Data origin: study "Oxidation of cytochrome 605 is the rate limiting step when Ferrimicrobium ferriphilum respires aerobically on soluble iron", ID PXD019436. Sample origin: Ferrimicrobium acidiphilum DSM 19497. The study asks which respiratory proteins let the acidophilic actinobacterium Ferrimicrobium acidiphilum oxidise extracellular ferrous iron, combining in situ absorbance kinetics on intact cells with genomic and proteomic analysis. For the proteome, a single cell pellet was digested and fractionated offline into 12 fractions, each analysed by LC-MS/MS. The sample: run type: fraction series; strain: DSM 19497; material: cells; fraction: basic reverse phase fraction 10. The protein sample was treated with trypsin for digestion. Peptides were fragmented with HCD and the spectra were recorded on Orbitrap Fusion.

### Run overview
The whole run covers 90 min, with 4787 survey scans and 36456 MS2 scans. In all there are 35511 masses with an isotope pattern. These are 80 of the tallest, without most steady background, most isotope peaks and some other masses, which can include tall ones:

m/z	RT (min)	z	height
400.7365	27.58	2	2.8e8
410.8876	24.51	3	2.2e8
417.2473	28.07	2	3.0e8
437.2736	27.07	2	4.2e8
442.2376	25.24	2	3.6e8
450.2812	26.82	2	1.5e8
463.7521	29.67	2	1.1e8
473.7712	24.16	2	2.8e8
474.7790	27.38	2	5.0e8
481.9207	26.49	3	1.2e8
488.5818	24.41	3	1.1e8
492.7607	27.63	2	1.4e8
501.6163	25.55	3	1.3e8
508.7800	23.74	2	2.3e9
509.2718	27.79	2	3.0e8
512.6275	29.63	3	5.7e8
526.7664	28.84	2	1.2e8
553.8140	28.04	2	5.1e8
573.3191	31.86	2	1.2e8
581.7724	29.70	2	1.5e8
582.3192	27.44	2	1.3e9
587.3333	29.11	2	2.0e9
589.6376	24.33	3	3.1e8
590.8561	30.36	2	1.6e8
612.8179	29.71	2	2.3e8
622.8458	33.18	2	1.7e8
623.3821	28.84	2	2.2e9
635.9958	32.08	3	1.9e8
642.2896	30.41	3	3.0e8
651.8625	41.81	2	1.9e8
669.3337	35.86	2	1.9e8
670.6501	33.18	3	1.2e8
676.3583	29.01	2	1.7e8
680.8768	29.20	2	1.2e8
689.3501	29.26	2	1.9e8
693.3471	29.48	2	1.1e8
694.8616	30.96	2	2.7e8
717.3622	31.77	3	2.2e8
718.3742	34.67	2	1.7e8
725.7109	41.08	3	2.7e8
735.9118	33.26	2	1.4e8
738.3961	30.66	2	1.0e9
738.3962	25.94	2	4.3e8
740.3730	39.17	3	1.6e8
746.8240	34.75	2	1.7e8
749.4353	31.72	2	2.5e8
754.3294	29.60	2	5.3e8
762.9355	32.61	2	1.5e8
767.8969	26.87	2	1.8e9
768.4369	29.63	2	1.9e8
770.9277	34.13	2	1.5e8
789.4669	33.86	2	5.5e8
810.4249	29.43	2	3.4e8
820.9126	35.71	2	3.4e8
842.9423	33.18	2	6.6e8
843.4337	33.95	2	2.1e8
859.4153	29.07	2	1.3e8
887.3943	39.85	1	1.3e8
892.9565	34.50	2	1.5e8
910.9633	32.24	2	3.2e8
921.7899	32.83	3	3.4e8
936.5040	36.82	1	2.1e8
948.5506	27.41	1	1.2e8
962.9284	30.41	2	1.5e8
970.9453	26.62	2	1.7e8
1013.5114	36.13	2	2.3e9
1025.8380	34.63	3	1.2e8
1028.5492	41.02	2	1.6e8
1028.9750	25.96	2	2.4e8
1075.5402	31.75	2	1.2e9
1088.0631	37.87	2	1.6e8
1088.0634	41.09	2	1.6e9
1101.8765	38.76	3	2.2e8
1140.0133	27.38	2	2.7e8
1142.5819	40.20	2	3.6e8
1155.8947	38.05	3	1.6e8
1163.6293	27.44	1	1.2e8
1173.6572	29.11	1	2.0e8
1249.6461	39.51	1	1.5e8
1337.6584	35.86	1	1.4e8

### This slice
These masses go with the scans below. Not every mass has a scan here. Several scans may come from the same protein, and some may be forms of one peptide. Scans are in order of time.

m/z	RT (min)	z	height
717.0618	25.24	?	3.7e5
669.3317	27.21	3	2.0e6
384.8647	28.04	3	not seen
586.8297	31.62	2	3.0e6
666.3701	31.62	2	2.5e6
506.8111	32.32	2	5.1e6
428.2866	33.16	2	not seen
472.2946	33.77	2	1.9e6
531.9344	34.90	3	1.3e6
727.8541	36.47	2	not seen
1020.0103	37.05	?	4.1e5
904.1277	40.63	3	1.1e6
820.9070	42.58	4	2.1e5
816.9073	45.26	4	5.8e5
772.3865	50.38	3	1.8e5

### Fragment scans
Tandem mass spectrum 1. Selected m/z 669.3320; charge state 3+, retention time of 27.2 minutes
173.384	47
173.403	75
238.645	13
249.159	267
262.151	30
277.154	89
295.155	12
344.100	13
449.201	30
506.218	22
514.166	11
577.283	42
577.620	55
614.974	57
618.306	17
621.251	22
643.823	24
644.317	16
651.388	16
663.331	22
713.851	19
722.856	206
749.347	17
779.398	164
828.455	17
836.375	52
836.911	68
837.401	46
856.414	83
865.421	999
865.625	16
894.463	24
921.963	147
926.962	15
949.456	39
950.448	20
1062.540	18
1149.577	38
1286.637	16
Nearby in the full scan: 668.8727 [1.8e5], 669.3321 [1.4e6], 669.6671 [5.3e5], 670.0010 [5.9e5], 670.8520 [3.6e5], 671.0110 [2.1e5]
Peak identities: 262.151 y2, 506.218 y4, 621.251 y5, 749.347 y6, 836.375 y7, 949.456 y8, 1062.540 y9, 1149.577 y10, 1286.637 y11, 643.823 y11 2+, 722.856 y13 2+, 779.398 y14 2+, 836.911 y15 2+, 865.421 y16 2+, 577.283 y16 3+, 921.963 y17 2+, 614.974 y17 3+, 277.154 b2, 449.201 b4, 713.851 y13-H2O 2+, 856.414 y16-H2O 2+, 249.159 a2, 663.331 prec-H2O 3+, 577.620 y16 3+ 13C
Putative peptide: YLGDIGTHSLLSKDDESR - 99%

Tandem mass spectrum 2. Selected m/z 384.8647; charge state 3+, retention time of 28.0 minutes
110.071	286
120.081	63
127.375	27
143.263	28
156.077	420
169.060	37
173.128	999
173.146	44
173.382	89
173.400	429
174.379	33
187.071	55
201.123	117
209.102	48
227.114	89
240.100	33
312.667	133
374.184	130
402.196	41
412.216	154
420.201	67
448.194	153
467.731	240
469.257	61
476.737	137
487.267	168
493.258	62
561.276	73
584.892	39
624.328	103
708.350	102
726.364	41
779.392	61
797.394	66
Peak identities: 156.077 y1, 227.114 y2, 374.184 y3, 487.267 y4, 624.328 y5, 312.667 y5 2+, 412.216 y8 2+, 476.737 y9 2+, 201.123 b2, 209.102 y2-H2O, 469.257 y4-H2O, 467.731 y9-H2O 2+, 173.128 a2, 169.060 EG-H2O internal, 187.071 EG internal, 110.071 immonium H, 120.081 immonium F
Putative peptide: SLEGAAHLFAH - 99%

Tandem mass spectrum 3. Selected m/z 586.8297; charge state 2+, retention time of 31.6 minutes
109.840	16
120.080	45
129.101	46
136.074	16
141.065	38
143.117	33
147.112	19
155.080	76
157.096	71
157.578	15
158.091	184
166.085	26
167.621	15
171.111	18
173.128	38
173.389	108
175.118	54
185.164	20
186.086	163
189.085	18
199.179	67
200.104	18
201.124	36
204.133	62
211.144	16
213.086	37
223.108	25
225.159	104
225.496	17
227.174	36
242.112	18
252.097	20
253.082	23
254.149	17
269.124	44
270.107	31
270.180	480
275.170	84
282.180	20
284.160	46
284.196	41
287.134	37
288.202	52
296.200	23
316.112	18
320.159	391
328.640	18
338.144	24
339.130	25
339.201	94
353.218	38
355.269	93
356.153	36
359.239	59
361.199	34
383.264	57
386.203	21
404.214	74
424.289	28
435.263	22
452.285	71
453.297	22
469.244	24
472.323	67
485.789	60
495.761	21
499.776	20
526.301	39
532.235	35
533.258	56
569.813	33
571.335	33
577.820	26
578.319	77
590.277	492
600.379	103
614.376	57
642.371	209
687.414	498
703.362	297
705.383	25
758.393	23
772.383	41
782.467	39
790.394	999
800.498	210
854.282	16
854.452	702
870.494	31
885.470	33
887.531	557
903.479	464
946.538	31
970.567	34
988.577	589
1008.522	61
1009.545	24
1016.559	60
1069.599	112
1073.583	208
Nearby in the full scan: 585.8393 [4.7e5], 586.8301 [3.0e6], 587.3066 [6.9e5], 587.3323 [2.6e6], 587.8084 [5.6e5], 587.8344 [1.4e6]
Peak identities: 147.112 y1, 204.133 y2, 275.170 y3, 404.214 y4, 533.258 y5, 590.277 y6, 703.362 y7, 790.394 y8, 903.479 y9, 1016.559 y10, 1073.583 y11, 157.096 b2, 270.180 b3, 383.264 b4, 386.203 y4-H2O, 287.134 y6-NH3 2+, 772.383 y8-H2O, 885.470 y9-H2O, 499.776 y10-H2O 2+, 452.285 b5-H2O, 1008.522 b11-H2O, 129.101 a2, 355.269 a4, 577.820 prec-H2O 2+, 578.319 prec-NH3 2+, 284.196 GLL internal, 316.112 GEE internal
Putative peptide: VGLLSIGEEAGK - 99%
Probable second peptide in the scan: NATSLSQLALR [z=2] - 175.118 y1, 186.086 b2, 288.202 y2, 359.239 y3, 472.323 y4, 600.379 y5, 687.414 y6, 800.498 y7, 887.531 y8, 988.577 y9

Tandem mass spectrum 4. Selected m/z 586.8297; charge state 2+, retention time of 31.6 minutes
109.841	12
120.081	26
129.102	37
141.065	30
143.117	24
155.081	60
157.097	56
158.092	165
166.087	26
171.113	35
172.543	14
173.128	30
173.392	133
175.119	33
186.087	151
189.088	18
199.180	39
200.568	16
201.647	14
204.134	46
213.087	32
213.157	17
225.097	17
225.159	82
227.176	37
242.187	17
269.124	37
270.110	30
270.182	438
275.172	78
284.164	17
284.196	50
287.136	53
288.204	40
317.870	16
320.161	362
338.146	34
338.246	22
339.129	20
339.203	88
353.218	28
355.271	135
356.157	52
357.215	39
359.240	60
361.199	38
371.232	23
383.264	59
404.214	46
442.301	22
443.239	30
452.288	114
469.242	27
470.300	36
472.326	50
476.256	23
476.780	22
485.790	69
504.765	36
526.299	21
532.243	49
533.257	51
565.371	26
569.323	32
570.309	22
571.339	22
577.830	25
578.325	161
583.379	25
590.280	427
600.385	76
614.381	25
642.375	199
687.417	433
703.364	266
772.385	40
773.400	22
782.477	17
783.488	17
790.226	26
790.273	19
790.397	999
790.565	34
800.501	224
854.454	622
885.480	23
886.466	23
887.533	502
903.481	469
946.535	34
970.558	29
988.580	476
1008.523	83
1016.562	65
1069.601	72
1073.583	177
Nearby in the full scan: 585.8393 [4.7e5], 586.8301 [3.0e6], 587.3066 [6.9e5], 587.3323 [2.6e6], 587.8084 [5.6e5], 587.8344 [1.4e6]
Same precursor as scan 3 and at about the same time. Recurring here: scan 3's y4, y5, y6, y7, y8, y9, y10 and y11.
Peak identities: 204.134 y2, 275.172 y3, 404.214 y4, 533.257 y5, 590.280 y6, 703.364 y7, 790.397 y8, 903.481 y9, 1016.562 y10, 1073.583 y11, 157.097 b2, 270.182 b3, 383.264 b4, 470.300 b5, 583.379 b6, 772.385 y8-H2O, 443.239 y9-H2O 2+, 452.288 b5-H2O, 565.371 b6-H2O, 129.102 a2, 242.187 a3, 355.271 a4, 442.301 a5, 577.830 prec-H2O 2+, 143.117 GL-CO internal, 171.113 GL internal, 199.180 LL-CO internal, 227.176 LL internal, 284.196 GLL internal
Putative peptide: VGLLSIGEEAGK - 99%
Probable second peptide in the scan: NATSLSQLALR [z=2] - 175.119 y1, 186.087 b2, 287.136 b3, 288.204 y2, 359.240 y3, 472.326 y4, 600.385 y5, 687.417 y6, 800.501 y7, 886.466 b9, 887.533 y8, 988.580 y9

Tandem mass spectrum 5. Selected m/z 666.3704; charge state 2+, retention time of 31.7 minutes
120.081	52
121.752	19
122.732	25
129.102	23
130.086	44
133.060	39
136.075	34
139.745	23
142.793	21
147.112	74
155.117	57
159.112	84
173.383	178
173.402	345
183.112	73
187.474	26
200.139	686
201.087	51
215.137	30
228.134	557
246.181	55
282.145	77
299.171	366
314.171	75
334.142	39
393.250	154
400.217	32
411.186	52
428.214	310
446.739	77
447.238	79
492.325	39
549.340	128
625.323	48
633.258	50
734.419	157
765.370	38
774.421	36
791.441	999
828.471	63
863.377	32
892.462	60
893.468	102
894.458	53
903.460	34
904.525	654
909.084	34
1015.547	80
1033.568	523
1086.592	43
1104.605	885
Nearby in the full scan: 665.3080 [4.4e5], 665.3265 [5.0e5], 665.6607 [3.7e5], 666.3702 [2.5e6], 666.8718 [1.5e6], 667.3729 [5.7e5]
Peak identities: 147.112 y1, 246.181 y2, 393.250 y3, 549.340 y5, 734.419 y7, 791.441 y8, 904.525 y9, 1033.568 y10, 1104.605 y11, 228.134 b2, 299.171 b3, 428.214 b4, 129.102 y1-H2O, 130.086 y1-NH3, 774.421 y8-NH3, 1086.592 y11-H2O, 282.145 b3-NH3, 411.186 b4-NH3, 200.139 a2, 400.217 a4, 201.087 AE internal, 314.171 LAE internal, 120.081 immonium F
Putative peptide: NLAEIGGQGVFVK - 99%

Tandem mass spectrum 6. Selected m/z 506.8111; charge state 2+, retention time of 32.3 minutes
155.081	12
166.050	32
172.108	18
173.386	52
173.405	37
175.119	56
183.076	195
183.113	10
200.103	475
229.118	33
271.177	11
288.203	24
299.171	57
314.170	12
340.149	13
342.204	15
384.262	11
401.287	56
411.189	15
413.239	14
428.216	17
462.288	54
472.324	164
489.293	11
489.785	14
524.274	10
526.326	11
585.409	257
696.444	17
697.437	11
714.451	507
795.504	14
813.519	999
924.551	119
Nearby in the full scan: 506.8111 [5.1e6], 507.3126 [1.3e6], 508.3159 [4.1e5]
Peak identities: 175.119 y1, 288.203 y2, 401.287 y3, 472.324 y4, 585.409 y5, 714.451 y6, 813.519 y7, 200.103 b2, 299.171 b3, 428.216 b4, 384.262 y3-NH3, 696.444 y6-H2O, 795.504 y7-H2O, 924.551 y8-NH3, 462.288 y8-H2O 2+, 183.076 b2-NH3, 411.189 b4-NH3, 524.274 b5-NH3, 172.108 a2, 271.177 a3, 229.118 VE internal, 314.170 ELA internal, 342.204 VEL internal, 413.239 VELA internal
Putative peptide: AQVELALLR - 99%

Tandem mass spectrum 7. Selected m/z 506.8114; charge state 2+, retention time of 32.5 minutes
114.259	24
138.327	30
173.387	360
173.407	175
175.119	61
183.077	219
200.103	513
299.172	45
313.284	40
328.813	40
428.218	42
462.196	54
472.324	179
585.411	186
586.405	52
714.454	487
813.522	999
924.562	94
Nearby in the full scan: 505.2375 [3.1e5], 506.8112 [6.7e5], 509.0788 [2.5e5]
The same precursor as scan 6 and at about the same time. Shared peaks include that scan's b2, b3, b4, y1, y4, y5, y6 and y7.
Peak identities: 175.119 y1, 472.324 y4, 585.411 y5, 714.454 y6, 813.522 y7, 200.103 b2, 299.172 b3, 428.218 b4, 924.562 y8-NH3, 183.077 b2-NH3
Putative peptide: AQVELALLR - 99%

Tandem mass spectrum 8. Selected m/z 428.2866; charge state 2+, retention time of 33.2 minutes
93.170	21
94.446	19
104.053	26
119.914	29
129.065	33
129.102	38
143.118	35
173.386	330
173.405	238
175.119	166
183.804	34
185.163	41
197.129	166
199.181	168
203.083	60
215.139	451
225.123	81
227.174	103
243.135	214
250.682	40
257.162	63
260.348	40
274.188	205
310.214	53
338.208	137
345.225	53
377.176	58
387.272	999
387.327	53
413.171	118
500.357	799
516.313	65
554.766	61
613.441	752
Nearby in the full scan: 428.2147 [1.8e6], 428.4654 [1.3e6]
Peak identities: 175.119 y1, 274.188 y2, 387.272 y3, 500.357 y4, 250.682 y4 2+, 613.441 y5, 243.135 b2, 257.162 y2-NH3, 225.123 b2-H2O, 338.208 b3-H2O, 215.139 a2, 199.181 LL-CO internal, 227.174 LL internal
Putative peptide: ELLIIVR - 99%

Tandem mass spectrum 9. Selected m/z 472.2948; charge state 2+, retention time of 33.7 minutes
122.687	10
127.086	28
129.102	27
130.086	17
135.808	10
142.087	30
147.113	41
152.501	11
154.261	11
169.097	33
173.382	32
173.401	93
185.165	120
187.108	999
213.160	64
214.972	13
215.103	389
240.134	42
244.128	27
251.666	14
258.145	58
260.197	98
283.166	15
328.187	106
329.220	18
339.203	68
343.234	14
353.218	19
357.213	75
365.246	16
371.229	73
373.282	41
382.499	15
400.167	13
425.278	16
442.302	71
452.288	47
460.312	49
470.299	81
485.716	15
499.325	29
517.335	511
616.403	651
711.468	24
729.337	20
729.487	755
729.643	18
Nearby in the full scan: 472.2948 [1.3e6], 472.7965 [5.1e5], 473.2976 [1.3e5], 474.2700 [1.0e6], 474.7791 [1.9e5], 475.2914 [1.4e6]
Peak identities: 147.113 y1, 260.197 y2, 373.282 y3, 460.312 y4, 517.335 y5, 616.403 y6, 729.487 y7, 365.246 y7 2+, 215.103 b2, 328.187 b3, 129.102 y1-H2O, 130.086 y1-NH3, 442.302 y4-H2O, 499.325 y5-H2O, 187.108 a2, 185.165 VI-CO internal, 213.160 VI internal, 240.134 GSL-H2O internal, 244.128 VGS internal, 258.145 GSL internal, 357.213 IVGS internal, 371.229 GSLL internal
Putative peptide: DVIVGSLLK - 99%

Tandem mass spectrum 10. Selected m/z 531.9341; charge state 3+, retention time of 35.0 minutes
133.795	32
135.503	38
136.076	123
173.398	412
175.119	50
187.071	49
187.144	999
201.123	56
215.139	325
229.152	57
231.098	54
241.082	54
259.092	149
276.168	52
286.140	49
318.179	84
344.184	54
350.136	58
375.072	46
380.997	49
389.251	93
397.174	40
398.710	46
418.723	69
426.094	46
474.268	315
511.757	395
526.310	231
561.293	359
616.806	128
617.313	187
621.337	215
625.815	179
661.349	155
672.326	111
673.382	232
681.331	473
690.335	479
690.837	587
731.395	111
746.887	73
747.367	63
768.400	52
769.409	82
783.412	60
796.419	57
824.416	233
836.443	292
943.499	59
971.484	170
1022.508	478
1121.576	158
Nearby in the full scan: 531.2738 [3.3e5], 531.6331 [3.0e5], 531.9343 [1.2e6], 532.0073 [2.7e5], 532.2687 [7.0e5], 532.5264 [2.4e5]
Peak identities: 175.119 y1, 276.168 y2, 389.251 y3, 526.310 y4, 673.382 y5, 836.443 y6, 418.723 y6 2+, 1022.508 y8, 511.757 y8 2+, 1121.576 y9, 561.293 y9 2+, 625.815 y10 2+, 690.335 y11 2+, 215.139 b2, 344.184 b3, 616.806 y10-H2O 2+, 681.331 y11-H2O 2+, 187.144 a2, 187.071 GE internal, 231.098 EE-CO internal, 241.082 EE-H2O internal, 259.092 EE internal, 286.140 EVG internal, 350.136 GEY internal, 136.076 immonium Y, 617.313 y10-H2O 2+ 13C, 690.837 y11 2+ 13C
Putative peptide: TLEEVGEYFHLTR - 99%

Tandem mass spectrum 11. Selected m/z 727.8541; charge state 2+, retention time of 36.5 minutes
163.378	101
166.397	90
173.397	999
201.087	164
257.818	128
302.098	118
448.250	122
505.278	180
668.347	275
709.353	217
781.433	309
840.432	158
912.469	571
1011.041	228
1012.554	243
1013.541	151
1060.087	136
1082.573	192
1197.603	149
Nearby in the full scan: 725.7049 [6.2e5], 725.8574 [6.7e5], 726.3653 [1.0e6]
Peak identities: 448.250 y4, 505.278 y5, 668.347 y6, 781.433 y7, 912.469 y8, 1082.573 y10, 1197.603 y11, 302.098 GED internal
Putative peptide: AGEDGLMLYGMVAK - 99%

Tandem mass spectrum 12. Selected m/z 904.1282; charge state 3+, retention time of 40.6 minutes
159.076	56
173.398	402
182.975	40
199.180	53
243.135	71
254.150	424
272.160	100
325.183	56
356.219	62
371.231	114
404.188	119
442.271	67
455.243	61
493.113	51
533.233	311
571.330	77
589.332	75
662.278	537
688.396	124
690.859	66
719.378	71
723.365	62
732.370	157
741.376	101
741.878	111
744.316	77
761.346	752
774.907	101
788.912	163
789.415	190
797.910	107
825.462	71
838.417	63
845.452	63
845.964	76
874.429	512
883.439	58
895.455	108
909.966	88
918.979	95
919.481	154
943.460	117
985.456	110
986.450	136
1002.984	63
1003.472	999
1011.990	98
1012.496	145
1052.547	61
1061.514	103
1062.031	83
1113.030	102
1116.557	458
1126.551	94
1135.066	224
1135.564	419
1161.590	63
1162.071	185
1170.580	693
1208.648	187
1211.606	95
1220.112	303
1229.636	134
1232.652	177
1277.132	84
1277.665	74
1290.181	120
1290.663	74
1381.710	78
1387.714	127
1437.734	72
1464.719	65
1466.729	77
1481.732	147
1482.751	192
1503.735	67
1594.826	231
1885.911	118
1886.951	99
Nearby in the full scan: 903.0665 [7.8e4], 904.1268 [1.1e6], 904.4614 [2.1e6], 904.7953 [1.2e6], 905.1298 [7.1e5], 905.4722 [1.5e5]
Peak identities: 404.188 y3, 533.233 y4, 662.278 y5, 761.346 y6, 874.429 y7, 1003.472 y8, 1116.557 y9, 1229.636 y10, 1387.714 y12, 1885.911 y17, 943.460 y17 2+, 1011.990 y18 2+, 1061.514 y19 2+, 1135.066 y20 2+, 1170.580 y21 2+, 1220.112 y22 2+, 159.076 b2, 272.160 b3, 371.231 b4, 442.271 b5, 589.332 b6, 688.396 b7, 825.462 b8, 1208.648 b12, 690.859 b14 2+, 1481.732 b15, 741.376 b15 2+, 1594.826 b16, 797.910 b16 2+, 918.979 b18 2+, 744.316 y6-NH3, 985.456 y8-H2O, 986.450 y8-NH3, 1002.984 y18-H2O 2+, 1126.551 y20-NH3 2+, 1161.590 y21-H2O 2+, 1162.071 y21-NH3 2+, 254.150 b3-H2O, 571.330 b6-H2O, 1464.719 b15-NH3, 732.370 b15-H2O 2+, 788.912 b16-H2O 2+, 789.415 b16-NH3 2+, 845.452 b17-H2O 2+, 909.966 b18-H2O 2+, 243.135 IE internal, 356.219 LIE internal, 455.243 AFVH internal, 741.878 b15 2+ 13C, 919.481 b18 2+ 13C, 1012.496 y18 2+ 13C, 1135.564 y20 2+ 13C
Putative peptide: GTLVAFVHPQSAN(+0.98)GTLIELVEERDN - 95%

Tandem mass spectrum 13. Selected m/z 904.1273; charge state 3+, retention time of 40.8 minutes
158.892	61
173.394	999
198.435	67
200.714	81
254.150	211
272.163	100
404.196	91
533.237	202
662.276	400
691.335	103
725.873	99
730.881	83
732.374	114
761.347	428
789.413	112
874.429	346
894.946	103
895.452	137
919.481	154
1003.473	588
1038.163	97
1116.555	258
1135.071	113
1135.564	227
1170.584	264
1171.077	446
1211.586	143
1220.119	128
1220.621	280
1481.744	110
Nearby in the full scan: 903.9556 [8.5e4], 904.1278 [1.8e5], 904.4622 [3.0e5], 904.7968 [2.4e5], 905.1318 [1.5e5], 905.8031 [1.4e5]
Same precursor as scan 12 and at about the same time. The peaks in common include scan 12's y5, y6, y7, y8, y9, y20 2+, y21 2+ and y22 2+.
Peak identities: 404.196 y3, 533.237 y4, 662.276 y5, 761.347 y6, 874.429 y7, 1003.473 y8, 1116.555 y9, 894.946 y16 2+, 1135.071 y20 2+, 1170.584 y21 2+, 1220.119 y22 2+, 272.163 b3, 1481.744 b15, 1211.586 y22-NH3 2+, 254.150 b3-H2O, 732.374 b15-H2O 2+, 789.413 b16-NH3 2+, 895.452 y16 2+ 13C, 1135.564 y20 2+ 13C, 1171.077 y21 2+ 13C, 1220.621 y22 2+ 13C
Putative peptide: GTLVAFVHPQSAN(+0.98)GTLIELVEERDN - 80% / GTLVAFVHPQ(+0.98)SANGTLIELVEERDN - 15%

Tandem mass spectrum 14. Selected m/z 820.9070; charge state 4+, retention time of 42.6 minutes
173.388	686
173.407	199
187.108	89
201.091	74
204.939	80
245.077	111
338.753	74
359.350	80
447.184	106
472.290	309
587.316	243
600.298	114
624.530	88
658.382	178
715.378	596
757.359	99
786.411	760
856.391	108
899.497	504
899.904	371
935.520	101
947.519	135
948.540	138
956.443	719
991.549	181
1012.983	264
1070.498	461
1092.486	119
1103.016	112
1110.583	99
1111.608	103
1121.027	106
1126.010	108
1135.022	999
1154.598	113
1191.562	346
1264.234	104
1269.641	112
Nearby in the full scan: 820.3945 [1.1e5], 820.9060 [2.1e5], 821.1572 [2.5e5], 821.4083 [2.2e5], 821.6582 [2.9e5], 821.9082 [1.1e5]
Peak identities: 472.290 y4, 587.316 y5, 715.378 y6, 786.411 y7, 899.497 y8, 187.108 b2, 899.904 b17 2+, 956.443 b18 2+, 1012.983 b19 2+, 1070.498 b20 2+, 1135.022 b21 2+, 1191.562 b22 2+, 1126.010 b21-H2O 2+, 245.077 DE internal
Putative peptide: SVTEGHPDKM(+15.99)ADQISDAILDEILAQDPISR - 80%

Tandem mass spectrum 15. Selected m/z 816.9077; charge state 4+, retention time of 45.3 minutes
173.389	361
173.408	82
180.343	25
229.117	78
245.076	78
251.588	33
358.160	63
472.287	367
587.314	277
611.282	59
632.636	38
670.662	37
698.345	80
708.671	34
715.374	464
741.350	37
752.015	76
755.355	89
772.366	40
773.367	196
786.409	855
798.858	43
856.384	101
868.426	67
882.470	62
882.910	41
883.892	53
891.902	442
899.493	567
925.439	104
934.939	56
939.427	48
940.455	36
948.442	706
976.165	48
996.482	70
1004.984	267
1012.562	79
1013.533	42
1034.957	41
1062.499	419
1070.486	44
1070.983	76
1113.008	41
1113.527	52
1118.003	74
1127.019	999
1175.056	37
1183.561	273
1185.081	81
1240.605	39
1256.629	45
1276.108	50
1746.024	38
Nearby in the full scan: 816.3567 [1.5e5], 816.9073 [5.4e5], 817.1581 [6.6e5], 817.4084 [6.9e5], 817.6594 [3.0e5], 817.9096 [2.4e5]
Peak identities: 472.287 y4, 587.314 y5, 715.374 y6, 786.409 y7, 899.493 y8, 611.282 b6, 755.355 b14 2+, 856.384 b16 2+, 891.902 b17 2+, 948.442 b18 2+, 632.636 b18 3+, 1004.984 b19 2+, 1062.499 b20 2+, 708.671 b20 3+, 1127.019 b21 2+, 1183.561 b22 2+, 698.345 y6-NH3, 882.470 y8-NH3, 1175.056 b22-NH3 2+, 229.117 LD internal, 245.076 DE internal, 358.160 LDE internal
Putative peptide: SVTEGHPDKMADQISDAILDEILAQDPISR - 90%

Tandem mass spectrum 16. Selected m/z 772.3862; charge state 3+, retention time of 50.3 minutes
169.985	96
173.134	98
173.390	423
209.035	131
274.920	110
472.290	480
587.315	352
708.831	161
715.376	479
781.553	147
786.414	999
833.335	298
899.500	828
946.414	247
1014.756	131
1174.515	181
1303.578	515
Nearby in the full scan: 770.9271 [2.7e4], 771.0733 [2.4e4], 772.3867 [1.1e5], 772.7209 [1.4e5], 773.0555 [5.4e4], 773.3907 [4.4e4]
Against scan 15, the neutral mass is about 949.46 Da lighter. Recurring here: scan 15's y4, y5, y6, y7 and y8.
Peak identities: 472.290 y4, 587.315 y5, 715.376 y6, 786.414 y7, 899.500 y8, 833.335 b8, 946.414 b9, 1303.578 b12
Putative peptide: MADQ(+0.98)ISDAILDEILAQDPISR - 80%

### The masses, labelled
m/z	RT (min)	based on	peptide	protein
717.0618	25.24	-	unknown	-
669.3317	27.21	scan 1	YLGDIGTHSLLSKDDESR	hrdB
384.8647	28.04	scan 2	SLEGAAHLFAH	plsX
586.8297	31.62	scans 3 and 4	VGLLSIGEEAGK	plsX
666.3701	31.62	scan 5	NLAEIGGQGVFVK	hemC
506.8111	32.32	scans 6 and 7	AQVELALLR	hflX
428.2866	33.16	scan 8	ELLIIVR	hrdB
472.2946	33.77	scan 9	DVIVGSLLK	hemC
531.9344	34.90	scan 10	TLEEVGEYFHLTR	hrdB
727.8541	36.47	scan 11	AGEDGLMLYGMVAK	hemC
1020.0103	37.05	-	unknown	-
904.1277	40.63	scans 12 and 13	GTLVAFVHPQSAN(+0.98)GTLIELVEERDN	VOC domain-containing protein (A0A0D8FUD0)
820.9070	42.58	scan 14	SVTEGHPDKM(+15.99)ADQISDAILDEILAQDPISR (uncertain)	metK, if the peptide is right
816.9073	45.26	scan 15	SVTEGHPDKMADQISDAILDEILAQDPISR	metK
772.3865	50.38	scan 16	MADQ(+0.98)ISDAILDEILAQDPISR (uncertain)	metK, if the peptide is right

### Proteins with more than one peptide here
- Scans 1, 8 and 10: 3 peptides of RNA polymerase sigma factor (hrdB, A0A0D8FVI3). These scans cover residues 17-34, 61-67 and 269-281 of its 310 residues.
- Scans 2, 3 and 4: 2 peptides of Phosphate acyltransferase (plsX, A0A0D8FVR4). These scans cover residues 171-182 and 232-242 of its 327 residues.
- Scans 5, 9 and 11: 3 peptides of Porphobilinogen deaminase (hemC, A0A0D8FWX1). These scans cover residues 46-58, 100-108 and 241-254 of its 297 residues.